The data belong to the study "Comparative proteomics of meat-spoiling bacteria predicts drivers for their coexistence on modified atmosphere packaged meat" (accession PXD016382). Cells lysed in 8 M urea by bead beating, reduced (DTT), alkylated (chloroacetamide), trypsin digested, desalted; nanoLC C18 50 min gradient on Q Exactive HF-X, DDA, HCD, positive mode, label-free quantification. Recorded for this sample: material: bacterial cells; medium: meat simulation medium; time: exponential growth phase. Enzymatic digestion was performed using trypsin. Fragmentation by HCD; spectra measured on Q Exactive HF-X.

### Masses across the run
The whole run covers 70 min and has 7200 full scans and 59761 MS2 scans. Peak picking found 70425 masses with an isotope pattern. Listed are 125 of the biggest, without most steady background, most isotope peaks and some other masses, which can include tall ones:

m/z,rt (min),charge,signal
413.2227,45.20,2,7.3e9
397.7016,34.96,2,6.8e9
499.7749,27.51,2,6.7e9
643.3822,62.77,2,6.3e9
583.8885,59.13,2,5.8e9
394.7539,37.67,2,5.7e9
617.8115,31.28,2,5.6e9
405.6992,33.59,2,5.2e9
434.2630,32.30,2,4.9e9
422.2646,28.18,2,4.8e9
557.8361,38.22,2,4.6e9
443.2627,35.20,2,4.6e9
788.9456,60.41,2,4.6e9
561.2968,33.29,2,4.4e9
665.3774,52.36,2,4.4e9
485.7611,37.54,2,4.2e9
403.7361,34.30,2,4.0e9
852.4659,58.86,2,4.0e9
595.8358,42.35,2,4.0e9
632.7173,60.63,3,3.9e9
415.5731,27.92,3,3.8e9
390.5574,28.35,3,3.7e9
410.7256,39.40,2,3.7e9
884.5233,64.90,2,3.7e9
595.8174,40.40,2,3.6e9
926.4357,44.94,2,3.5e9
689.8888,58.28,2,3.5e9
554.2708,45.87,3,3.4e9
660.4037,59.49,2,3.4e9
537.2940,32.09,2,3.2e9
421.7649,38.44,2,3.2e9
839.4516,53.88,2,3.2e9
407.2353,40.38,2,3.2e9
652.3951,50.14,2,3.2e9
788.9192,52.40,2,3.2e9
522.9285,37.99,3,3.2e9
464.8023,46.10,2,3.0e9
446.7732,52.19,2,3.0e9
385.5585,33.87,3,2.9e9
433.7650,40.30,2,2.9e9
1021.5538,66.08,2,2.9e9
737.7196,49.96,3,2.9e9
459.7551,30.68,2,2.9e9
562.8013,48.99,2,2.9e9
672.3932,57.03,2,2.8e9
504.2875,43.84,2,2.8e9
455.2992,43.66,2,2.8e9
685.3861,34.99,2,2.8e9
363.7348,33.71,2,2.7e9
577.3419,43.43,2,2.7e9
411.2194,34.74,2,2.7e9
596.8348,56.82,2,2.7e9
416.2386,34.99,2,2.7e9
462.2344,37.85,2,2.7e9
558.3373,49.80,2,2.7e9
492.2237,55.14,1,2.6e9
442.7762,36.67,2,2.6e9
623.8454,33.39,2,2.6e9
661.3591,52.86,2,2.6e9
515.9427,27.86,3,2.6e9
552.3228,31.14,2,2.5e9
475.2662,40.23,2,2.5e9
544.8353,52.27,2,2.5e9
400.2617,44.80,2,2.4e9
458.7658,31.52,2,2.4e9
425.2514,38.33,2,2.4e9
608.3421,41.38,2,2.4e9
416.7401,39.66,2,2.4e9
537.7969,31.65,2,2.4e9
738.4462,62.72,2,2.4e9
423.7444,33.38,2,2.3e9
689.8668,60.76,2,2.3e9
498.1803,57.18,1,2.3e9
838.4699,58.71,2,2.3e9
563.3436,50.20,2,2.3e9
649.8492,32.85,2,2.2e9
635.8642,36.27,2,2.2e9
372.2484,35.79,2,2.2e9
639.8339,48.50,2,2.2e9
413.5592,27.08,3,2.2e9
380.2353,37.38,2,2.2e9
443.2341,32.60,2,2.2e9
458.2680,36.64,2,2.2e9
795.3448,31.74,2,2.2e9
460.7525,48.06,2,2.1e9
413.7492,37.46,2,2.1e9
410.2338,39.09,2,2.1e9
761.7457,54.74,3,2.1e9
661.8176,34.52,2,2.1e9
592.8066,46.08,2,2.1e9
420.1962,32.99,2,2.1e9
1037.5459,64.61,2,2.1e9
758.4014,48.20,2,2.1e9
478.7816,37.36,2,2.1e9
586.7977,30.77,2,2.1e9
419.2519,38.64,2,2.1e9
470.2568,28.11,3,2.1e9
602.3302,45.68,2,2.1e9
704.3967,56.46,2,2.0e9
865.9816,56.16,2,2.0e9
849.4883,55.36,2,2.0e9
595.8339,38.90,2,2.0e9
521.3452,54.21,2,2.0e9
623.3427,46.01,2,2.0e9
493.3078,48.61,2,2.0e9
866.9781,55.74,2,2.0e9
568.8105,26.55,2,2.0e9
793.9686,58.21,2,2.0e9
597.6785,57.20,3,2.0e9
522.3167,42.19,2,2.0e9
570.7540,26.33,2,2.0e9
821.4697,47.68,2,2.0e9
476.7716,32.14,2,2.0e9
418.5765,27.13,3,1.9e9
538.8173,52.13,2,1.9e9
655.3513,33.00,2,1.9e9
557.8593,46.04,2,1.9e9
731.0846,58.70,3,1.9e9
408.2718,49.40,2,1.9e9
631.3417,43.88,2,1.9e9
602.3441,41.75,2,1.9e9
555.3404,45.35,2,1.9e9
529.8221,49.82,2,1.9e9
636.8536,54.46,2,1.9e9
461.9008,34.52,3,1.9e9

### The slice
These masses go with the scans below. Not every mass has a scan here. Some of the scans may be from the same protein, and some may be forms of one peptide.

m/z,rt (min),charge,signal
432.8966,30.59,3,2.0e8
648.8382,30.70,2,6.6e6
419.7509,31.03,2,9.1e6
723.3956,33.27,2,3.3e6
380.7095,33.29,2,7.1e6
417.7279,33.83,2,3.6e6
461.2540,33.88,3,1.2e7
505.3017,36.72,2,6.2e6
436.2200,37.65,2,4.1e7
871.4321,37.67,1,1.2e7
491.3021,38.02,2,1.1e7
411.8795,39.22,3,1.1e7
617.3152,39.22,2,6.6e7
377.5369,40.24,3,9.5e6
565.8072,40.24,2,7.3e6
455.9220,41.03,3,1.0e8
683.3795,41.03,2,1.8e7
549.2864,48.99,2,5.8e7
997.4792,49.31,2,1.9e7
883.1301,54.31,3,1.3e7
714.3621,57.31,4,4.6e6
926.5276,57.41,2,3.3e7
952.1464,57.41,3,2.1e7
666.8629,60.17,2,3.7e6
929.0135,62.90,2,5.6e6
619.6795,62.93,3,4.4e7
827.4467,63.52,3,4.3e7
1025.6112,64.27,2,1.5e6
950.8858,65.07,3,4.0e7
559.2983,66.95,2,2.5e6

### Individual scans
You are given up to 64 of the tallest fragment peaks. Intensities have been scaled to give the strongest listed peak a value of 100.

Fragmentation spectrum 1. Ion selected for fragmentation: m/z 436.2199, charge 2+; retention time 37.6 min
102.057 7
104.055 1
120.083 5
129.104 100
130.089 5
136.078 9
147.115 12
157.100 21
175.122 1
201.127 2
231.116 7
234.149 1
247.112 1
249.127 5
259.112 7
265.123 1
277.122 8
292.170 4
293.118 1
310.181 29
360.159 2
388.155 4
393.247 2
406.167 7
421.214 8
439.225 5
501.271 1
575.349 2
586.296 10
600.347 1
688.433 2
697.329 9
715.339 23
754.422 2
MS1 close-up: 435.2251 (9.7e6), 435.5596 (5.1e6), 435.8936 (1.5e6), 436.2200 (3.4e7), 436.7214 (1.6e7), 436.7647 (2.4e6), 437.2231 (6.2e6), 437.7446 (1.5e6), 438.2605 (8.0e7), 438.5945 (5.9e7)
Fragment assignments:
  102.06 imm(E)
  120.08 imm(F)
  129.10 a2
  130.09 y1-17
  136.08 imm(Y)
  147.12 y1
  157.10 b2
  249.13 internal EF-28
  259.11 internal EF-18
  265.12 internal EY-28
  277.12 internal EF
  292.17 y2-18
  293.12 internal EY
  310.18 y2
  388.16 internal EFE-18
  406.17 internal EFE
  421.21 y3-18
  439.23 y3
  586.30 y4
  697.33 y5-18
  715.34 y5
Hits:
1. GVEFEYK (prob. 99%)

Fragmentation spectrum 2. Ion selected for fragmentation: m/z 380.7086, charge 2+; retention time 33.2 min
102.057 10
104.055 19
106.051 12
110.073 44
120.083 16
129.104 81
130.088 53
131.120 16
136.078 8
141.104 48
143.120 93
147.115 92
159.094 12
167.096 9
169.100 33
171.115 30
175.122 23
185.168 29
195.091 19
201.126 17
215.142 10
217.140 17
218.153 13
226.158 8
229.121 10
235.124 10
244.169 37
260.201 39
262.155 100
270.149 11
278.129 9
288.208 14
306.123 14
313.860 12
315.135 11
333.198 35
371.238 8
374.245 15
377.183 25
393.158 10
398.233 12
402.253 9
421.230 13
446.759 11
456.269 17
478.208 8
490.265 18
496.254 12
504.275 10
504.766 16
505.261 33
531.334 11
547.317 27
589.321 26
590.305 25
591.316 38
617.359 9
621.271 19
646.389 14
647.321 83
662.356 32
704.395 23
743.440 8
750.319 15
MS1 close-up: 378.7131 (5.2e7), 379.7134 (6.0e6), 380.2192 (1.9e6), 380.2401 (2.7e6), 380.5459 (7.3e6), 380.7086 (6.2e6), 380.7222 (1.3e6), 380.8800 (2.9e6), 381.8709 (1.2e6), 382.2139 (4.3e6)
Fragment assignments:
  102.06 imm(E)
  129.10 y1-18
  130.09 y1-17
  143.12 a2
  147.12 y1
  159.09 imm(W)
  171.12 b2
  315.14 internal GGAE
  333.20 y2
  590.31 y5
  647.32 y6
Hits:
1. LGGAEWK (prob. 90%)

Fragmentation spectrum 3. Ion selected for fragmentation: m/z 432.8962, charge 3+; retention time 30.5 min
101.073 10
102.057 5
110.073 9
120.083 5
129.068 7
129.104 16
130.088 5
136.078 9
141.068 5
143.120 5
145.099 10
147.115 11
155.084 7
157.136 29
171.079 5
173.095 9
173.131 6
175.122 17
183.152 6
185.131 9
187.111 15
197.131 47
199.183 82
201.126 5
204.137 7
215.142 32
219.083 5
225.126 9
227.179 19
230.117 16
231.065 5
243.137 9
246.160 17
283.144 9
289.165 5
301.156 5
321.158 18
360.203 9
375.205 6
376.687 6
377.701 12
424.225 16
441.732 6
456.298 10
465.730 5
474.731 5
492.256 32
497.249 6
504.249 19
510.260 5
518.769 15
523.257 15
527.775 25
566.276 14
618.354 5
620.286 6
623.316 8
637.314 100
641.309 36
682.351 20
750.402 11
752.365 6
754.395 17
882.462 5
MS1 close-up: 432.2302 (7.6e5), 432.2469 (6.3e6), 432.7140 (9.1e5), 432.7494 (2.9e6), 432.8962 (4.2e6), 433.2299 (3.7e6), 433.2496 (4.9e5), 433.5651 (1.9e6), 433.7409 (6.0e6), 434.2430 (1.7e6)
Fragment assignments:
  101.07 imm(Q)
  102.06 a1
  110.07 imm(H)
  175.12 y1
  215.14 a2
  225.13 b2-18
  243.14 b2
  246.16 y2
  283.14 internal ATQ-18
  301.16 internal ATQ
  321.16 y5(2+)
  375.21 y3
  377.70 y6(2+)
  441.73 y7(2+)
  492.26 y8(2+)
  504.25 y4
  518.77 y9-18(2+)
  527.78 y9(2+)
  641.31 y5
  754.40 y6
  882.46 y7
Hits:
1. ELATQIHEEAR (prob. 99%)

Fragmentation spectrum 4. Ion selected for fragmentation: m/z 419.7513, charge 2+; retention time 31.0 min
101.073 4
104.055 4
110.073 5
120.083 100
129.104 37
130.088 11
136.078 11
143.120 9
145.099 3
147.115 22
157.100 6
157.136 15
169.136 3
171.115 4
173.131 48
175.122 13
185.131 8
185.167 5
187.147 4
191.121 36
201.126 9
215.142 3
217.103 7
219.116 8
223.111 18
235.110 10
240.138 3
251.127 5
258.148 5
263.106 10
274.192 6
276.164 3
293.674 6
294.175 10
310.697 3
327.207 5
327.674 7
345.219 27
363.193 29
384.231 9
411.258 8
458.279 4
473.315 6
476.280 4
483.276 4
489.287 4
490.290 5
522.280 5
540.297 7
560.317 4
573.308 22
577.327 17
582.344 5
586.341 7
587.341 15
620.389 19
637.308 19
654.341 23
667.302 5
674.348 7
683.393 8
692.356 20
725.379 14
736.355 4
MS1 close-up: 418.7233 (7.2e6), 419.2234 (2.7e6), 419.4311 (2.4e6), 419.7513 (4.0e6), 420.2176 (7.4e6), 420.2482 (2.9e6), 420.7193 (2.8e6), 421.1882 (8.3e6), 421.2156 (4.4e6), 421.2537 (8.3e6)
Fragment assignments:
  120.08 imm(F)
  129.10 y1-18
  130.09 y1-17
  147.12 y1
  191.12 a2
  219.12 b2
  310.70 y5(2+)
  327.21 y3-18
  345.22 y3
  384.23 y6(2+)
  473.32 y4
  620.39 y5
Hits:
1. AFFKPTK (prob. 98%)

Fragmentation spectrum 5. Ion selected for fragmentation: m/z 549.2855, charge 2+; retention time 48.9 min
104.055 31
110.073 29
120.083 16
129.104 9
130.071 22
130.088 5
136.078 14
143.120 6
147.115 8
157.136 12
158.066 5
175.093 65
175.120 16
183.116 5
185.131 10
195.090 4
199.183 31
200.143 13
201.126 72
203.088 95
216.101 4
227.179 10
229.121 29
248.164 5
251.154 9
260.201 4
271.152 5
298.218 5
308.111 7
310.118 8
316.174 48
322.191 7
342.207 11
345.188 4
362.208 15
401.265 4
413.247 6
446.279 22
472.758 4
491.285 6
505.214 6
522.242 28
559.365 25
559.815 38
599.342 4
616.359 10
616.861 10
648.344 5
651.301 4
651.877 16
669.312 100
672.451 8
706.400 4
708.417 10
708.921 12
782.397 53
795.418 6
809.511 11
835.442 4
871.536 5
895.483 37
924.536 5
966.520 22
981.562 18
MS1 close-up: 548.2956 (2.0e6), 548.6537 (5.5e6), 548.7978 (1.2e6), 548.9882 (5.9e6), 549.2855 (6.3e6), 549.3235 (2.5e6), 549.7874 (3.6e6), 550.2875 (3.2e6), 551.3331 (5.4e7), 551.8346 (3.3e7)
Fragment assignments:
  104.06 imm(M)
  120.08 imm(F)
  129.10 y1-18
  130.09 y1-17
  147.12 y1
  157.14 internal AL-28
  175.09 a2
  185.13 internal AL
  199.18 internal LI-28
  203.09 b2
  216.10 internal NT
  227.18 internal LI
  248.16 y2
  298.22 internal ALI
  308.11 internal FC(cam)
  316.17 b3
  362.21 y3
  505.21 y4-17
  522.24 y4
  651.30 y5-18
  669.31 y5
  782.40 y6
  895.48 y7
  966.52 y8
Hits:
1. MALIFC(cam)NTK (prob. 99%)

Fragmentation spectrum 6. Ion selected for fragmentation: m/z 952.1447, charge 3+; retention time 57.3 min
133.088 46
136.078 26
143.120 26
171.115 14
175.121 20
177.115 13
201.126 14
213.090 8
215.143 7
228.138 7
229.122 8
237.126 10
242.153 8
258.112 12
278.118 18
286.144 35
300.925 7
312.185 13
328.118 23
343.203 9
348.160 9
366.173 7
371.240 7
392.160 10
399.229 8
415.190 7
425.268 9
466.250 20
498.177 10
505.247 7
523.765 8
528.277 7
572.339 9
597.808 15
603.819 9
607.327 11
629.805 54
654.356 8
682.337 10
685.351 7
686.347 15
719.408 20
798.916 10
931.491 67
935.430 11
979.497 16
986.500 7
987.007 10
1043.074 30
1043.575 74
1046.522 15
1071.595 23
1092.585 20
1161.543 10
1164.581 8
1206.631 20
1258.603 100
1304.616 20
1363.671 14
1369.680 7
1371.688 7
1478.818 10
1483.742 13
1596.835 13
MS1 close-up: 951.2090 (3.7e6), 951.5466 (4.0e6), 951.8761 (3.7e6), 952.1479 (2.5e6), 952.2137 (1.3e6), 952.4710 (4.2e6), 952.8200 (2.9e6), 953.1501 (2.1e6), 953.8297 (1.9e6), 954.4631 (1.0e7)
Fragment assignments:
  136.08 imm(Y)
  143.12 a2
  171.12 b2
  175.12 y1
  201.13 internal ID-28
  213.09 internal PD
  228.14 internal IN
  229.12 internal ID
  258.11 internal EGA
  278.12 internal NY
  286.14 b3
  312.19 y2
  328.12 internal PDD
  392.16 internal NYN
  399.23 b4
  415.19 internal DIEG
  425.27 y3
  466.25 y7(2+)
  505.25 internal INYN
  523.77 y8(2+)
  528.28 b5
  572.34 y4
  603.82 b12(2+)
  629.81 y10(2+)
  685.35 b13(2+)
  686.35 y11(2+)
  719.41 y5
  798.92 b15(2+)
  931.49 y7
  979.50 b10
  1046.52 y8
  1092.59 b11
  1161.54 y9
  1206.63 b12
  1258.60 y10
  1371.69 y11
  1483.74 b14
  1596.84 b15
Hits:
1. GIDIEGASHVINYNLPDDPDFFIHR (prob. 99%)

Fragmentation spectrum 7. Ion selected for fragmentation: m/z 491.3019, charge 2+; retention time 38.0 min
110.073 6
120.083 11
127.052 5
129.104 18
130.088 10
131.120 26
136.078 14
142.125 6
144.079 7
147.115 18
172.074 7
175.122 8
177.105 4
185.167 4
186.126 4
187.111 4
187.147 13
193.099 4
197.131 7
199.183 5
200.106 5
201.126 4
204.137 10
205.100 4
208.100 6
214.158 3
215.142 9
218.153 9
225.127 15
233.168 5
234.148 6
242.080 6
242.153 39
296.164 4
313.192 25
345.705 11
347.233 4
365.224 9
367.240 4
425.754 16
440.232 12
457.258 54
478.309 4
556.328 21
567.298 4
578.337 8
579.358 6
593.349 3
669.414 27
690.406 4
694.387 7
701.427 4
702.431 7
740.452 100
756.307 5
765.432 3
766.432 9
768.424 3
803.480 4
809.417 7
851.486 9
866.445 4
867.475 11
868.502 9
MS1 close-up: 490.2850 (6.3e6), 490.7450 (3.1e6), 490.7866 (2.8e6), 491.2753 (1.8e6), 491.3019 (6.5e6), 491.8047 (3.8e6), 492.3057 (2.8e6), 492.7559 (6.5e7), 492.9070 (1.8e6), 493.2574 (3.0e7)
Fragment assignments:
  175.12 y1
  197.13 internal VP
  200.11 internal QA
  214.16 a2
  225.13 b2-17
  242.15 b2
  296.16 b3-17
  313.19 b3
  440.23 y4-17
  457.26 y4
  556.33 y5
  669.41 y6
  740.45 y7
  851.49 y8-17
Hits:
1. IQALVPNAR (prob. 99%)

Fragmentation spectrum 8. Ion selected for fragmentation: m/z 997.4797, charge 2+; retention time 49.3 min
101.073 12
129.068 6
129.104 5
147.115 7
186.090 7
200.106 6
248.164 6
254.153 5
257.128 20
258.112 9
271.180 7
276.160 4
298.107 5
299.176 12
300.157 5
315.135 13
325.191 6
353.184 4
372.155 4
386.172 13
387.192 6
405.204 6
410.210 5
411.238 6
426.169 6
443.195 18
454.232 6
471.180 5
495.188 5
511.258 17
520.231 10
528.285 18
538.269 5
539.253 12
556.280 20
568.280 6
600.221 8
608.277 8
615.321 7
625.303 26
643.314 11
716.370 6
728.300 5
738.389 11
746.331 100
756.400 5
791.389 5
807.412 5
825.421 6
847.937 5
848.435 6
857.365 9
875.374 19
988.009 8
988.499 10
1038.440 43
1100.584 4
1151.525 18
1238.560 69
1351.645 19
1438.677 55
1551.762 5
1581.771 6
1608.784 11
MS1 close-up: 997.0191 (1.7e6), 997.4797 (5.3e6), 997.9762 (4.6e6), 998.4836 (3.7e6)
Fragment assignments:
  101.07 a2
  129.07 b2
  129.10 y1-18
  147.12 y1
  186.09 internal GQ
  257.13 b3
  258.11 internal QE
  276.16 y2
  300.16 internal EGI
  315.14 internal GQE
  372.16 internal GQEG
  386.17 b4
  387.19 y3-18
  405.20 y3
  426.17 b5-17
  443.20 b5
  471.18 internal EPED
  520.23 y4
  528.29 a6
  538.27 b6-18
  539.25 b6-17
  556.28 b6
  600.22 internal PEDEE
  625.30 b7-18
  643.31 b7
  738.39 b8-18
  746.33 y6
  756.40 b8
  825.42 b9-18
  857.37 y7-18
  875.37 y7
  1038.44 y8
  1151.53 y9
  1238.56 y10
  1351.65 y11
  1438.68 y12
  1551.76 y13
  1608.78 y14
Hits:
1. AGQEGISISIYEPEDEEK (prob. 99%)
Further peaks fit a co-eluting peptide: AGAVIGTDHAAEAITGFYTK/2 at m/z 997.02, with b3 200.11, y2 248.16, b4 299.18, y5 615.32, y6 716.37, y10 1100.58, y15 1581.77

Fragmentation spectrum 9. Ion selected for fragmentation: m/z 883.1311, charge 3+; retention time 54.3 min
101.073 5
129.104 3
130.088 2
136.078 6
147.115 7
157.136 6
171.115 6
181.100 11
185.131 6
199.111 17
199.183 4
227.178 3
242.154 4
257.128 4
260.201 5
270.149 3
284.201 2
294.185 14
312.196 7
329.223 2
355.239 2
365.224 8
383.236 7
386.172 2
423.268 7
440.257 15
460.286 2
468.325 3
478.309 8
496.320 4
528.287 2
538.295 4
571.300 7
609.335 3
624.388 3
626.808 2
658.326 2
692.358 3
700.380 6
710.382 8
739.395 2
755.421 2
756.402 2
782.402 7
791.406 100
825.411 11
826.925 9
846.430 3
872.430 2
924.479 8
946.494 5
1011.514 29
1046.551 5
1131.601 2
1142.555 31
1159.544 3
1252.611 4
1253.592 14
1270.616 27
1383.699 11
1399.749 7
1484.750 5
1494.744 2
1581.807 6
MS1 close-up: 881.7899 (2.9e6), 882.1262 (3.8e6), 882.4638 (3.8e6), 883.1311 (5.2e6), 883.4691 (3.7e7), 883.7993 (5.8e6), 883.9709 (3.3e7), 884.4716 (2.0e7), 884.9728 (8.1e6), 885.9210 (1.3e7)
Against scan 8, the neutral mass is about 653.43 Da heavier. Recurring here: scan 8's b3, b4, b8 and y1. Moved by the same mass: that scan's y6 to 1399.75 (y12 here).
Fragment assignments:
  101.07 a2
  129.10 y1-18
  130.09 y1-17
  136.08 imm(Y)
  147.12 y1
  257.13 b3
  386.17 b4
  460.29 y4
  700.38 y12(2+)
  756.40 b8
  846.43 y14(2+)
  946.49 y16(2+)
  1046.55 y18(2+)
  1131.60 y20(2+)
  1399.75 y12
Hits:
1. AGQEGISISIYEPEDEEKLVALEK (prob. 90%)
Further peaks fit a co-eluting peptide: IAPTIQMSVDTADYLK/2 at m/z 883.47, with b2 185.13, y2 260.20, b4 383.24, y3 423.27, b5 496.32, y4 538.30, y5 609.34, y6 710.38, b7 755.42, y7 825.41, y8 924.48, y9 1011.51, y10 1142.56, y11 1270.62, y12 1383.70, y13 1484.75, y14 1581.81

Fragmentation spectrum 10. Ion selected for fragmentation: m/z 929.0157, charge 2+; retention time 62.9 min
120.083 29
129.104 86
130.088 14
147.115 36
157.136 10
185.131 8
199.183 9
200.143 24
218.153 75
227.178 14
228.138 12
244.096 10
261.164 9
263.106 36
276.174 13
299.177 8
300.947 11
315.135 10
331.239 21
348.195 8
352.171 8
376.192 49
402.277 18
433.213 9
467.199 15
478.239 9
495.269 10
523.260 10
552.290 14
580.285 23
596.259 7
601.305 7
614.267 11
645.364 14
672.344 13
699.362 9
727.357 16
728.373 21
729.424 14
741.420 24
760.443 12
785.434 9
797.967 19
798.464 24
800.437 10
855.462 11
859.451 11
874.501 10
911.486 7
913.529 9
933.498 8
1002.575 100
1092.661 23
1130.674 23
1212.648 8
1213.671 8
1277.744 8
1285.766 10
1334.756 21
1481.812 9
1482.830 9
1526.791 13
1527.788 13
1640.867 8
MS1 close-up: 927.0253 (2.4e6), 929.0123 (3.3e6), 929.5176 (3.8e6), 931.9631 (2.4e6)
Fragment assignments:
  120.08 imm(F)
  129.10 y1-18
  130.09 y1-17
  147.12 y1
  157.14 internal AI-28
  185.13 internal AI
  200.14 y2-18
  218.15 y2
  228.14 internal IN
  244.10 internal NE
  261.16 internal IF
  263.11 b2
  276.17 internal FK
  315.14 internal NEA
  331.24 y3
  348.20 a3
  352.17 internal FGF
  376.19 b3
  402.28 y4
  433.21 internal DIFG
  495.27 a4
  523.26 b4
  552.29 a5
  580.29 b5
  601.31 internal PFINE
  645.36 y6
  672.34 internal PFINEA
  699.36 a6
  727.36 b6
  728.37 b12(2+)
  741.42 y13(2+)
  797.97 y14(2+)
  798.46 y14(2+) iso1
  1002.58 y9
  1130.67 y10
  1277.74 y11
  1334.76 y12
  1526.79 b13
  1527.79 b13 iso1
Hits:
1. FDIFGFKPFINEAIAK (prob. 99%)

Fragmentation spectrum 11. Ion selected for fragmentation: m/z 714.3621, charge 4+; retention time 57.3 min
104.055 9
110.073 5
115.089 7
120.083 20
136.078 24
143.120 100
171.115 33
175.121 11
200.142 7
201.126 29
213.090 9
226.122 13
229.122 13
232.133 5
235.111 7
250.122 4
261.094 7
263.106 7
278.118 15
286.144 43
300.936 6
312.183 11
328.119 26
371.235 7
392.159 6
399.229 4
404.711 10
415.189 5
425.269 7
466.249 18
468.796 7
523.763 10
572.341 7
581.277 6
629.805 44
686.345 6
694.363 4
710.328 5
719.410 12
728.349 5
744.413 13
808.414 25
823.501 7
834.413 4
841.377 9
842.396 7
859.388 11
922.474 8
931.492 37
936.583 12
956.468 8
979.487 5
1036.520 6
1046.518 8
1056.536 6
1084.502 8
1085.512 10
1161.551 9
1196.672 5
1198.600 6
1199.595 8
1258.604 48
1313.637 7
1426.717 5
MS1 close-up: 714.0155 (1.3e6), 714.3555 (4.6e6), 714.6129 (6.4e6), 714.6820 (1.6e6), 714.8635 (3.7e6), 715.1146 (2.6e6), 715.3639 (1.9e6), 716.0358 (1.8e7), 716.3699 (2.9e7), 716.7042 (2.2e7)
The same neutral mass as scan 6, in a different charge state and at about the same time. Recurring here: that scan's y7, y7(2+), y8, y8(2+), y9, y10, y10(2+) and y11(2+).
Fragment assignments:
  110.07 imm(H)
  120.08 imm(F)
  136.08 imm(Y)
  143.12 a2
  171.12 b2
  175.12 y1
  201.13 internal ID-28
  213.09 internal PD
  229.12 internal ID
  235.11 internal DF-28
  250.12 internal NY-28
  263.11 internal DF
  278.12 internal NY
  286.14 b3
  312.18 y2
  328.12 internal PDD
  371.24 a4
  392.16 internal NYN
  399.23 b4
  415.19 internal DIEG
  425.27 y3
  466.25 y7(2+)
  523.76 y8(2+)
  572.34 y4
  581.28 y9(2+)
  629.81 y10(2+)
  686.35 y11(2+)
  719.41 y5
  931.49 y7
  1046.52 y8
  1056.54 y17(2+)
  1161.55 y9
  1258.60 y10
Hits:
1. GIDIEGASHVINYNLPDDPDFFIHR (prob. 99%)

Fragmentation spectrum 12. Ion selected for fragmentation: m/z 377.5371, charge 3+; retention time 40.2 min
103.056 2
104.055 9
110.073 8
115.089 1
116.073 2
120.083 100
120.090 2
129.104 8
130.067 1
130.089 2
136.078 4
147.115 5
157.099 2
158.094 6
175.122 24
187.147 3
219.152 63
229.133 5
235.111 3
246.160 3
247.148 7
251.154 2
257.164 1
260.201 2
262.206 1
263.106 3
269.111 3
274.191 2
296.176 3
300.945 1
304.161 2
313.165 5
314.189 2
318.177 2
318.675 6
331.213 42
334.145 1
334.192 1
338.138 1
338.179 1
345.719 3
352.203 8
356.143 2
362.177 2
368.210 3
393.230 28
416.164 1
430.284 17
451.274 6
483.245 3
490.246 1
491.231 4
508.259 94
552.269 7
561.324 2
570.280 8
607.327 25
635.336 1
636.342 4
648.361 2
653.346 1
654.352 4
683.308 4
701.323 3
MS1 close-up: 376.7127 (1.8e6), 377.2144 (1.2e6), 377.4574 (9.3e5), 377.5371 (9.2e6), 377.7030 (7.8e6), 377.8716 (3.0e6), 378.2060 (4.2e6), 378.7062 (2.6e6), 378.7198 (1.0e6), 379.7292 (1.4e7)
Fragment assignments:
  104.06 imm(M)
  110.07 imm(H)
  158.09 y1-17
  175.12 y1
  187.15 a2
  257.16 y2-17
  274.19 y2
  314.19 y3-17
  331.21 y3
  334.19 b3-18
  352.20 b3
  356.14 internal HMS
  430.28 y4
  483.25 b4
  552.27 b5-18
  561.32 y5
  570.28 b5
  648.36 y6
  683.31 b6-18
  701.32 b6
Hits:
1. TLHMSMVGVR (prob. 99%)

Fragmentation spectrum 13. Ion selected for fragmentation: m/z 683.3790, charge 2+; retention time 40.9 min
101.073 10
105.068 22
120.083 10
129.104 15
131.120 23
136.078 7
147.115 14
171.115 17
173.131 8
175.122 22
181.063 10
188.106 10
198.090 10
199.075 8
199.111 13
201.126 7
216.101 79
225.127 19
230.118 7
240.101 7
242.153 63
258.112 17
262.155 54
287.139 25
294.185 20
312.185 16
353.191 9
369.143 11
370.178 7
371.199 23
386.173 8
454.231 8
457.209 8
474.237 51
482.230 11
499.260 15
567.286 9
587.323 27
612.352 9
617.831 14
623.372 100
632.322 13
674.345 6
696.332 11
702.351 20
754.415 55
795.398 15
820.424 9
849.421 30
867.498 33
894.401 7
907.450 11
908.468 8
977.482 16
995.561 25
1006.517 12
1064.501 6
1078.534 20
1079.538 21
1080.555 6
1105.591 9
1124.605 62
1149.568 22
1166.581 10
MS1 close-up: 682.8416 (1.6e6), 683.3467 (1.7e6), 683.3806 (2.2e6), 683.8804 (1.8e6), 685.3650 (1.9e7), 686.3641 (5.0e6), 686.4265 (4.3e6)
Fragment assignments:
  101.07 imm(Q)
  175.12 y1
  225.13 b2-17
  242.15 b2
  312.19 y2
  353.19 b3-18
  371.20 b3
  386.17 internal QEQ
  482.23 b4-17
  499.26 b4
  617.83 y10-18(2+)
  623.37 y5
  754.42 y6
  867.50 y7
  995.56 y8
  1124.61 y9
Hits:
1. IQEQLMPTIHR (prob. 99%)
Further peaks fit a co-eluting peptide: SQATQFDIPDSR/2 at m/z 682.84, with b2 216.10, y2 262.16, b3 287.14, y4 474.24, y5 587.32, y6 702.35, y7 849.42, y8 977.48, y9 1078.53, y10 1149.57

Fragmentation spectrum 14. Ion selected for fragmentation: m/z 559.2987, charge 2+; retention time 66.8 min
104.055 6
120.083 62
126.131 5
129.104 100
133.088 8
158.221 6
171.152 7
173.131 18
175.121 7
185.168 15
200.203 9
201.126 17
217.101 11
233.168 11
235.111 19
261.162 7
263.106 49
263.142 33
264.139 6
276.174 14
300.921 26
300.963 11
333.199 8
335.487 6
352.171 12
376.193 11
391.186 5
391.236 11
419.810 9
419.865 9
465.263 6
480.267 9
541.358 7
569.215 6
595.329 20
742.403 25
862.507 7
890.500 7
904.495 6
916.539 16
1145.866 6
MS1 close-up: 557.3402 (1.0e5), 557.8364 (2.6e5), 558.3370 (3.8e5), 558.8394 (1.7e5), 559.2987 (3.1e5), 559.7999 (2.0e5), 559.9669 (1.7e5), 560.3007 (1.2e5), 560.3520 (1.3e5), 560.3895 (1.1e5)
Against scan 10, this peptide measures about 739.43 Da lighter. Shared peaks include that scan's b2 and b3. Shifted by that mass: scan 10's y9 to 263.14 (y2 here), y10 to 391.24 (y3 here), y12 to 595.33 (y5 here).
Fragment assignments:
  120.08 imm(F)
  235.11 a2
  263.11 b2
  263.14 y2
  333.20 internal GFK
  352.17 internal FGF
  376.19 b3
  391.24 y3
  480.27 internal FGFK
  595.33 y5
  742.40 y6
Hits:
1. FDIFGFKPF (prob. 99%)

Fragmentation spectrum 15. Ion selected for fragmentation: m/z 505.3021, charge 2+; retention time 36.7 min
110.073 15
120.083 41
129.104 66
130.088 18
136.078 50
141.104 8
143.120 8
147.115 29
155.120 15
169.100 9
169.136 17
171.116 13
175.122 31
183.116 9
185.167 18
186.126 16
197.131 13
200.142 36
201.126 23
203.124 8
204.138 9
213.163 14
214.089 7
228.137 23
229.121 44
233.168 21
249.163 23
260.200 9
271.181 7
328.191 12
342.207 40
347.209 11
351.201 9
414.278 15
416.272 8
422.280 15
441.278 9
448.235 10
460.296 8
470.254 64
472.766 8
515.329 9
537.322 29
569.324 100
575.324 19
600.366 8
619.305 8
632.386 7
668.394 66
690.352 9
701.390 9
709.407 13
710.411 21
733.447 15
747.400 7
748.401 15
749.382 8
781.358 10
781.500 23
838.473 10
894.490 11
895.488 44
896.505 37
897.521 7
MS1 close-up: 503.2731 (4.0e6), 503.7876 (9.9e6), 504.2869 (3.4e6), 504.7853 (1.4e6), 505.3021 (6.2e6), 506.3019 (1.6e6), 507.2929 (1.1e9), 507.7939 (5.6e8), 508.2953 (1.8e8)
Fragment assignments:
  110.07 imm(H)
  175.12 y1
  201.13 a2
  229.12 b2
  328.19 internal DIV
  342.21 b3
  441.28 b4
  470.25 y4
  569.32 y5
  668.39 y6
  896.51 y8
Hits:
1. IDIVVGTHR (prob. 99%)

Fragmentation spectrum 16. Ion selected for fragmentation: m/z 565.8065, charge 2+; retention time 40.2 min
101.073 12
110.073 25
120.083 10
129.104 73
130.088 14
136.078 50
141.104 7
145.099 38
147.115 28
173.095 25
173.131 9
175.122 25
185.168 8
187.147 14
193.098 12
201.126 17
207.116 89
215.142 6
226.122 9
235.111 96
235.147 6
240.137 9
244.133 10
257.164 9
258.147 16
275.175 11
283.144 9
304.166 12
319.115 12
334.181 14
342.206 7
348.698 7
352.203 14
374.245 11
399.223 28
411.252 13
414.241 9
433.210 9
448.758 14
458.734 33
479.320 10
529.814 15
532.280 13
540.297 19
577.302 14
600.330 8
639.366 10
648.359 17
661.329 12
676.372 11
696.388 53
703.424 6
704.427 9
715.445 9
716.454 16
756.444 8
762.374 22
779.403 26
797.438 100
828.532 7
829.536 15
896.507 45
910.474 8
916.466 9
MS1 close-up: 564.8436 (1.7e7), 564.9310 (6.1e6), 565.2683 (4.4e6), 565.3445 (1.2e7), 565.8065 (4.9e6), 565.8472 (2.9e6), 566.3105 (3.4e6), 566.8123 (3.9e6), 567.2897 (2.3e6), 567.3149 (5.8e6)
The same neutral mass as scan 12, at another charge and at about the same time. Recurring here: scan 12's b3, y1 and y6.
Fragment assignments:
  110.07 imm(H)
  175.12 y1
  187.15 a2
  215.14 b2
  257.16 y2-17
  352.20 b3
  458.73 y8(2+)
  648.36 y6
  762.37 y7-17
  779.40 y7
  916.47 y8
Hits:
1. TLHMSMVGVR (prob. 90%)
Further peaks fit a co-eluting peptide: GDKLDLIVQK/2 at m/z 564.84, with y1 147.12, y2 275.18, y3 374.25, b4 414.24, y6 715.45, y7 828.53

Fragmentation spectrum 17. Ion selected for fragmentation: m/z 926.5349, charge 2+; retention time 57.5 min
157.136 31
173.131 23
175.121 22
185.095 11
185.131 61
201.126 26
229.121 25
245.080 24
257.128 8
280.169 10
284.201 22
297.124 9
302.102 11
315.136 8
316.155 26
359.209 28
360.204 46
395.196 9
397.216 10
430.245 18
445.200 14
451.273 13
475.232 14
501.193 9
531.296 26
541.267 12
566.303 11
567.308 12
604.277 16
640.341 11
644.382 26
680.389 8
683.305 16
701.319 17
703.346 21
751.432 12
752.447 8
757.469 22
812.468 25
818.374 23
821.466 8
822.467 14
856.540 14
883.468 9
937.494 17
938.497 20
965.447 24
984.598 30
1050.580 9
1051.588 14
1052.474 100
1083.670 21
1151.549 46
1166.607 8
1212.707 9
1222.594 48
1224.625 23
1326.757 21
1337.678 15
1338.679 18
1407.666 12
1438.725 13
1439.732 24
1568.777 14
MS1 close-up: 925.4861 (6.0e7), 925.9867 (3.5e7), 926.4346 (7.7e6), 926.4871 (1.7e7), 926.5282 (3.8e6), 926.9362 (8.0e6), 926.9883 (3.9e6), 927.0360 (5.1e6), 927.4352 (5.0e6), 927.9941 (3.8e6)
Fragment assignments:
  175.12 y1
  201.13 a2
  229.12 b2
  359.21 y3
  395.20 b4-18
  430.25 y4
  531.30 y5
  541.27 internal PSLNE
  640.34 b6
  644.38 y6
  757.47 y7
  812.47 y15(2+)
  856.54 y8
  984.60 y9
  1083.67 y10
  1212.71 y11
  1326.76 y12
Hits:
1. IDPSLNEVQVIITAPSR (prob. 90%)
Further peaks fit a co-eluting peptide: SLDEGQAVSFDVEDGQR/2 at m/z 926.43, with b3 316.16, y3 360.20, b4 445.20, y4 475.23, y5 604.28, b7 701.32, y6 703.35, y7 818.37, y8 965.45, y9 1052.47, y10 1151.55, y11 1222.59, y13 1407.67

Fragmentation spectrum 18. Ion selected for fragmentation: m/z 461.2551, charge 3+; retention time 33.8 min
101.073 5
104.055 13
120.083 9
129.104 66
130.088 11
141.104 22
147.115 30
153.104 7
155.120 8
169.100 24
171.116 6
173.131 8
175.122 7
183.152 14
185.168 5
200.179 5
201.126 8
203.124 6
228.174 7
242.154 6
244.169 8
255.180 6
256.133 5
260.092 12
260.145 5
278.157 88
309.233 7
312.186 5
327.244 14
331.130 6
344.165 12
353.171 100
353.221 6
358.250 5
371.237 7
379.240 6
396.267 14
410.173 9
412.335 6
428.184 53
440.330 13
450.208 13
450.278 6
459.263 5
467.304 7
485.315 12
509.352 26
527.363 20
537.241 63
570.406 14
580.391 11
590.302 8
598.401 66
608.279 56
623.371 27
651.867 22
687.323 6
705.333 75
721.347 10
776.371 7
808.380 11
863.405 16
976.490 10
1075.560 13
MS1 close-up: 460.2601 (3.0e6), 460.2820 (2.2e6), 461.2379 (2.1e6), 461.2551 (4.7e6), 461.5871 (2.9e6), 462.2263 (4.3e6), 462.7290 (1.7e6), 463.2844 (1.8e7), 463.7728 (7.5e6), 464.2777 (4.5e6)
Relative to scan 13, this peptide measures about 16.00 Da heavier. The peaks in common include scan 13's b2, y1 and y5.
Fragment assignments:
  104.06 imm(M)
  175.12 y1
  242.15 b2
  312.19 y5(2+)
  623.37 y5
Hits:
1. IQEQLM(ox)PTIHR (prob. 75%)

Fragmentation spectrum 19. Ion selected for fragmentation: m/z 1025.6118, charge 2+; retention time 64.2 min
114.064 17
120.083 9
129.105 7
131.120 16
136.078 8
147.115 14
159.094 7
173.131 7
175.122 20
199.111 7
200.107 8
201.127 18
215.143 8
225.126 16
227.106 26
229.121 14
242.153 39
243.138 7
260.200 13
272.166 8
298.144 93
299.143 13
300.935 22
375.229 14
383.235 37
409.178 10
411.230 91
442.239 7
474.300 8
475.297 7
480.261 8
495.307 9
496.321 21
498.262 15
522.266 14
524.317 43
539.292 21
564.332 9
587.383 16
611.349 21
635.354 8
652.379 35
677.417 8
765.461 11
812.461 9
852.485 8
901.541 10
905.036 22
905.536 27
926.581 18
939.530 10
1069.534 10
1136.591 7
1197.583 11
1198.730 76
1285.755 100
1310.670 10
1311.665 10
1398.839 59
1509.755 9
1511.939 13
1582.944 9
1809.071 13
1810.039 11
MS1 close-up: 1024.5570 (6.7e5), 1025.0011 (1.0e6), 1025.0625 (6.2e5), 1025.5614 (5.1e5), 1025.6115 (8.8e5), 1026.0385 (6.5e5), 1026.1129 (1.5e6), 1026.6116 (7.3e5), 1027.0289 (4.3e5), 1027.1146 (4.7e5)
Fragment assignments:
  129.11 y1-18
  147.12 y1
  225.13 b2-17
  242.15 b2
  260.20 y2
  298.14 internal PEA
  375.23 y3
  411.23 internal PEAI
  474.30 y4
  522.27 b5-17
  524.32 internal PEAII
  539.29 b5
  587.38 y5
  611.35 internal PEAIIS
  635.35 b6-17
  652.38 b6
  765.46 b7
  852.49 b8
  901.54 y8
  905.04 y17(2+)
  905.54 y17(2+) iso1
  1198.73 y11
  1285.76 y12
  1398.84 y13
  1511.94 y14
  1582.94 y15
  1809.07 y17
Hits:
1. IQPEAIISPTVTNVLVDLK (prob. 99%)

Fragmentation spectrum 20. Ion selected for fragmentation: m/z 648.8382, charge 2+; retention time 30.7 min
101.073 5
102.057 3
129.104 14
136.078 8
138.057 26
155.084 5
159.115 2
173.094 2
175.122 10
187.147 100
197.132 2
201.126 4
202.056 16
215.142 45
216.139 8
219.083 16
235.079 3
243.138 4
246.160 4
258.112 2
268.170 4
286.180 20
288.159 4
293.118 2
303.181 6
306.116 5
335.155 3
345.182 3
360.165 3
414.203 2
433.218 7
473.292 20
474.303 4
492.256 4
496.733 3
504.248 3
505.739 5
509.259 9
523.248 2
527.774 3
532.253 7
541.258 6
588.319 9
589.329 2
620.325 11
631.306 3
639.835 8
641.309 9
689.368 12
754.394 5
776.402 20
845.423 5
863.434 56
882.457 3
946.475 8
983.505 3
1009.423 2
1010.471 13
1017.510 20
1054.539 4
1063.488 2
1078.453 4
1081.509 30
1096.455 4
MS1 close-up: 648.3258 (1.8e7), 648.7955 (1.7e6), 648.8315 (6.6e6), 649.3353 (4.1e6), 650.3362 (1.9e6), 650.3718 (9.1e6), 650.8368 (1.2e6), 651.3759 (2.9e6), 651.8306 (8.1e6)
Same neutral mass as scan 3, at another charge and at about the same time. The peaks in common include that scan's y1, y2, y4, y5, y6, y7, y8(2+) and y9(2+).
Fragment assignments:
  101.07 imm(Q)
  102.06 a1
  175.12 y1
  215.14 a2
  243.14 b2
  246.16 y2
  286.18 a3
  433.22 y7-17(2+)
  492.26 y8(2+)
  504.25 y4
  527.77 y9(2+)
  639.84 p-18(2+)
  641.31 y5
  754.39 y6
  776.40 b7-17
  882.46 y7
  983.51 y8
  1054.54 y9
Hits:
1. ELATQIHEEAR (prob. 99%)
Further peaks fit a co-eluting peptide: TIAM(ox)SSTDGLQR/2 at m/z 648.33, with y2 303.18, y4 473.29, y5 588.32, y6 689.37, y8 863.43, y9 1010.47, y10 1081.51

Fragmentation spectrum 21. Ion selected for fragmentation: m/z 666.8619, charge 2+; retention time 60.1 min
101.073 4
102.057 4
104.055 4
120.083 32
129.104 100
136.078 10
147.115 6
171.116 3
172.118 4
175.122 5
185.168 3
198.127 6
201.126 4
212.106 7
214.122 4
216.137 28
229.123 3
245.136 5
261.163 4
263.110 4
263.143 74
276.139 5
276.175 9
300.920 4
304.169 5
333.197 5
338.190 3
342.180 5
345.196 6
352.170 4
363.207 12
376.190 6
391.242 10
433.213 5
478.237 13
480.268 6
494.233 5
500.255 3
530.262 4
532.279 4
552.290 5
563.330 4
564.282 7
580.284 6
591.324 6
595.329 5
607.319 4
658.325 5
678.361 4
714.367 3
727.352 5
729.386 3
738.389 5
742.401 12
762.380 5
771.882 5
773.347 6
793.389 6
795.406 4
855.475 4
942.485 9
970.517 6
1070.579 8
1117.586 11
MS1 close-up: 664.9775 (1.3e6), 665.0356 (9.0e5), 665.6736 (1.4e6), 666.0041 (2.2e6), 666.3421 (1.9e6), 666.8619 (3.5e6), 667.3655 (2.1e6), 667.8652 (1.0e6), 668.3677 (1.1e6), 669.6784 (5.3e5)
Relative to scan 14, this peptide measures about 215.13 Da heavier. Recurring here: scan 14's y2, y3, y5 and y6. Moved by the same mass: that scan's b2 to 478.24 (b4 here), b3 to 591.32 (b5 here).
Fragment assignments:
  120.08 imm(F)
  198.13 b2-18
  201.13 internal DI-28
  216.14 b2
  229.12 internal DI
  261.16 internal IF
  263.14 y2
  276.18 internal KF
  333.20 internal GFK
  345.20 b3-18
  352.17 internal FGF
  363.21 b3
  376.19 internal FDI
  391.24 y3
  433.21 internal DIFG
  478.24 b4
  480.27 internal FGFK
  591.32 b5
  595.33 y5
  738.39 b6
  742.40 y6
  795.41 b7
  855.48 y7
  942.49 b8
  970.52 y8
  1070.58 b9
  1117.59 y9
Hits:
1. SKFDIFGFKPF (prob. 99%)

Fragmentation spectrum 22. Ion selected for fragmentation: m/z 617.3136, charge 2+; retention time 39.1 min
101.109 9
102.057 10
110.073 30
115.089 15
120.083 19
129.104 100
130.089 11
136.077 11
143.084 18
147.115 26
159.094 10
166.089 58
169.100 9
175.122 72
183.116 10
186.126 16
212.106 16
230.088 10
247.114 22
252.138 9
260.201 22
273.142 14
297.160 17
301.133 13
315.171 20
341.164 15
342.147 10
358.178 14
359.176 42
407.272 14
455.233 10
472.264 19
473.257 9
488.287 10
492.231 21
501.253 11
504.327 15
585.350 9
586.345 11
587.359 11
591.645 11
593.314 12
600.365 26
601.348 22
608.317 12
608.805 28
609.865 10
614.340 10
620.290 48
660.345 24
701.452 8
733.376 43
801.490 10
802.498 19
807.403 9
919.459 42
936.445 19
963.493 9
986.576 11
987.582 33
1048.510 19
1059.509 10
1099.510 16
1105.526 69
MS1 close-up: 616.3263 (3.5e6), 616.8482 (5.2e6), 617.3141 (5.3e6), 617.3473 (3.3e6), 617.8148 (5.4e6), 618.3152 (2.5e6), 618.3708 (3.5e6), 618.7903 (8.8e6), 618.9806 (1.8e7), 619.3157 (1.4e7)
Fragment assignments:
  101.11 a1
  102.06 imm(E)
  159.09 imm(W)
  169.10 b2-17
  175.12 y1
  186.13 b2
  297.16 b3-18
  315.17 b3
  473.26 a4
  492.23 y4
  501.25 b4
  586.35 a5
  608.81 p-17(2+)
  614.34 b5
  620.29 y5
  733.38 y6
  919.46 y7
  1048.51 y8
  1059.51 b9
  1105.53 y9
Hits:
1. KGEWIQMADR (prob. 99%)
Further peaks fit a co-eluting peptide: VM(ox)NATLVNNLK/2 at m/z 616.85, with y1 147.12, b2 247.11, y2 260.20, y4 488.29, y5 587.36, y7 801.49, y9 986.58

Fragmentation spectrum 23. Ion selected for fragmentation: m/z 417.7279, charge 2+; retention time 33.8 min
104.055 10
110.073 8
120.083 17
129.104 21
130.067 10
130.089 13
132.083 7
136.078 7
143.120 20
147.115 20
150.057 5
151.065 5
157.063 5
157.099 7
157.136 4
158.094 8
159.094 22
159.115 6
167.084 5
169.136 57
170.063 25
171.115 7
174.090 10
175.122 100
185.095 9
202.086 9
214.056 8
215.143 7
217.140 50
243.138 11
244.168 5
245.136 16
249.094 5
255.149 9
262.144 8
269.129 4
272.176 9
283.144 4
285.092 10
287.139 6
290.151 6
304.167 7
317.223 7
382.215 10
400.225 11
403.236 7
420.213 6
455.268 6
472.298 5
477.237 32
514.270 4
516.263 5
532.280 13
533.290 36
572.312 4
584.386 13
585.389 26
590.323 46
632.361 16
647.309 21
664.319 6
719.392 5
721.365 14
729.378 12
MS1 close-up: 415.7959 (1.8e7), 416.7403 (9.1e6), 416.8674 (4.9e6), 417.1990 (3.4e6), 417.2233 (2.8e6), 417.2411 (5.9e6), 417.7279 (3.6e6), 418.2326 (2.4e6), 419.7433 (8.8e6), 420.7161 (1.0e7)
Fragment assignments:
  104.06 imm(M)
  129.10 y1-18
  130.09 y1-17
  147.12 y1
  217.14 a2
  245.14 b2
  262.14 y2
  420.21 y4
  477.24 y5
  572.31 y6-18
  590.32 y6
  721.37 y7
Hits:
1. LMIGGTDK (prob. 99%)

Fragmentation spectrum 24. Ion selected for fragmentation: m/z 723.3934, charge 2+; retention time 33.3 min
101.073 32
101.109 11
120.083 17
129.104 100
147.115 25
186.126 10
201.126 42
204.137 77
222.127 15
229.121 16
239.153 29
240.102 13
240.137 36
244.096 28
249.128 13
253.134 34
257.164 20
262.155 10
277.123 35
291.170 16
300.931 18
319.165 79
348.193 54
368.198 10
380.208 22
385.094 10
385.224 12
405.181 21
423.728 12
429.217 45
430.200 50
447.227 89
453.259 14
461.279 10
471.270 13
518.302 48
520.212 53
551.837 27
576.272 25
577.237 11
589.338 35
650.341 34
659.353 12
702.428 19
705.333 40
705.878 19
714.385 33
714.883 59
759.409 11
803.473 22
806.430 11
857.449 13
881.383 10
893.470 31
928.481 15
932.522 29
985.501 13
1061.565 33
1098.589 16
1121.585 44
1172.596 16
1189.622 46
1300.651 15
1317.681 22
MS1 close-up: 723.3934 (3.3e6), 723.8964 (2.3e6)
Fragment assignments:
  101.07 imm(Q)
  101.11 a1
  129.10 y1-18
  147.12 y1
  186.13 y2-18
  204.14 y2
  239.15 b2-18
  240.14 b2-17
  257.16 b2
  291.17 y3
  348.19 y4
  368.20 b3-17
  385.22 b3
  461.28 y5
  518.30 y6
  589.34 y7
  650.34 b13(2+)
  702.43 y8
  714.39 p-18(2+)
  714.88 p-17(2+)
  803.47 y9
  857.45 b7
  928.48 b8
  932.52 y10
  985.50 b9
  1061.57 y11
  1098.59 b10
  1172.60 y12-17
  1189.62 y12
  1300.65 y13-17
  1317.68 y13
Hits:
1. KQQEETLAGLGSGK (prob. 99%)

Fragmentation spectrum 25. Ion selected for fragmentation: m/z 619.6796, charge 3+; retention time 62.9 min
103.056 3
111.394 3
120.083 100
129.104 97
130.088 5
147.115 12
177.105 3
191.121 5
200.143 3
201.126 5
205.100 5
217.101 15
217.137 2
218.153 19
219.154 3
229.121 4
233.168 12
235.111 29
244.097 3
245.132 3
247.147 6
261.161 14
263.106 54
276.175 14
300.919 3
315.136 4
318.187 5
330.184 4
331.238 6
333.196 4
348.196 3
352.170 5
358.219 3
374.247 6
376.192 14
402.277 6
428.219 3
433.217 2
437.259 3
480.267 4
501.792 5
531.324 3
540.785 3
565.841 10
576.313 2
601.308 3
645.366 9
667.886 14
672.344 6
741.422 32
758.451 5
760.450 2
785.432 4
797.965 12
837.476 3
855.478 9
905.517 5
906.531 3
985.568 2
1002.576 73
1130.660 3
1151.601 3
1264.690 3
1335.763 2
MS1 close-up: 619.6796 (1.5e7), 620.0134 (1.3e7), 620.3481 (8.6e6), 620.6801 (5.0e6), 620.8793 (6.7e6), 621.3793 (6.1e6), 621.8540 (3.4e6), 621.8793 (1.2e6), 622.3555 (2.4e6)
The same neutral mass as scan 10, at another charge and at about the same time. Shared peaks include scan 10's y1, y2, y3, y4, y6, y9, y13(2+) and y14(2+).
Fragment assignments:
  120.08 imm(F)
  129.10 y1-18
  130.09 y1-17
  147.12 y1
  177.11 internal FG-28
  200.14 y2-18
  201.13 y2-17
  205.10 internal FG
  217.14 internal PF-28
  218.15 y2
  229.12 internal DI
  233.17 internal IF-28
  235.11 a2
  244.10 internal NE
  245.13 internal PF
  261.16 internal IF
  263.11 b2
  276.18 internal FK
  315.14 internal NEA
  318.19 internal IFG
  331.24 y3
  333.20 internal GFK
  348.20 a3
  352.17 internal FGF
  358.22 internal PFI
  376.19 b3
  402.28 y4
  428.22 internal INEA
  433.22 internal DIFG
  480.27 internal FGFK
  501.79 y9(2+)
  531.32 y5
  565.84 y10(2+)
  601.31 internal PFINE
  645.37 y6
  667.89 y12(2+)
  672.34 internal PFINEA
  741.42 y13(2+)
  758.45 y7
  797.97 y14(2+)
  855.48 y15(2+)
  905.52 y8
  1002.58 y9
Hits:
1. FDIFGFKPFINEAIAK (prob. 99%)

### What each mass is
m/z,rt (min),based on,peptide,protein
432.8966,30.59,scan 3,ELATQIHEEAR,cshB
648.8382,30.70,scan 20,ELATQIHEEAR,cshB
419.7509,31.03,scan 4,AFFKPTK,cshB
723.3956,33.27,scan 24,KQQEETLAGLGSGK,mfd
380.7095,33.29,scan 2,LGGAEWK,mfd
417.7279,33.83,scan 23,LMIGGTDK,cshB
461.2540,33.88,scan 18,IQEQLM(ox)PTIHR (uncertain),"cshB, if the peptide is right"
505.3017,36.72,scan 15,IDIVVGTHR,mfd
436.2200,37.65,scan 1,GVEFEYK,cshB
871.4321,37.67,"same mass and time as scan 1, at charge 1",GVEFEYK,cshB
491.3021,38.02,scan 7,IQALVPNAR,mfd
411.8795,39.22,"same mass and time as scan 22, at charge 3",KGEWIQMADR,cshB
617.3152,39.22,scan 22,KGEWIQMADR,cshB
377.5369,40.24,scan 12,TLHMSMVGVR,mfd
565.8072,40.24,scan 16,TLHMSMVGVR,mfd
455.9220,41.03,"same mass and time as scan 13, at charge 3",IQEQLMPTIHR,cshB
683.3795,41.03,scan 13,IQEQLMPTIHR,cshB
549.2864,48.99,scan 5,MALIFC(cam)NTK,cshB
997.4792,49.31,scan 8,AGQEGISISIYEPEDEEK,cshB
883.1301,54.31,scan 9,AGQEGISISIYEPEDEEKLVALEK,cshB
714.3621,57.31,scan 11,GIDIEGASHVINYNLPDDPDFFIHR,cshB
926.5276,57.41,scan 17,IDPSLNEVQVIITAPSR,cshB
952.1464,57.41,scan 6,GIDIEGASHVINYNLPDDPDFFIHR,cshB
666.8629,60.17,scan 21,SKFDIFGFKPF,cshB
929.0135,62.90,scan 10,FDIFGFKPFINEAIAK,cshB
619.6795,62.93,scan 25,FDIFGFKPFINEAIAK,cshB
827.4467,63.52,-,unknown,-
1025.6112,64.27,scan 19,IQPEAIISPTVTNVLVDLK,cshB
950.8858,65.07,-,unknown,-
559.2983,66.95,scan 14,FDIFGFKPF,cshB

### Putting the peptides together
- Scans 1, 3, 4, 5, 6, 8, 9, 10, 11, 13, 14, 17, 19, 20, 21, 22, 23 and 25: 15 peptides of DEAD-box ATP-dependent RNA helicase CshB (cshB, A0A1D2K914). These scans cover residues 6-23, 25-42, 68-95, 109-116, 211-229, 248-256, 309-333, 340-363, 365-371 and 375-384 of its 447 residues. Scan 18 may belong here too.
- Scans 2, 7, 12, 15, 16 and 24: 5 peptides of Transcription-repair-coupling factor (mfd, A0A291C1A7). These scans cover residues 568-574, 713-735, 785-794 and 852-860 of its 1177 residues.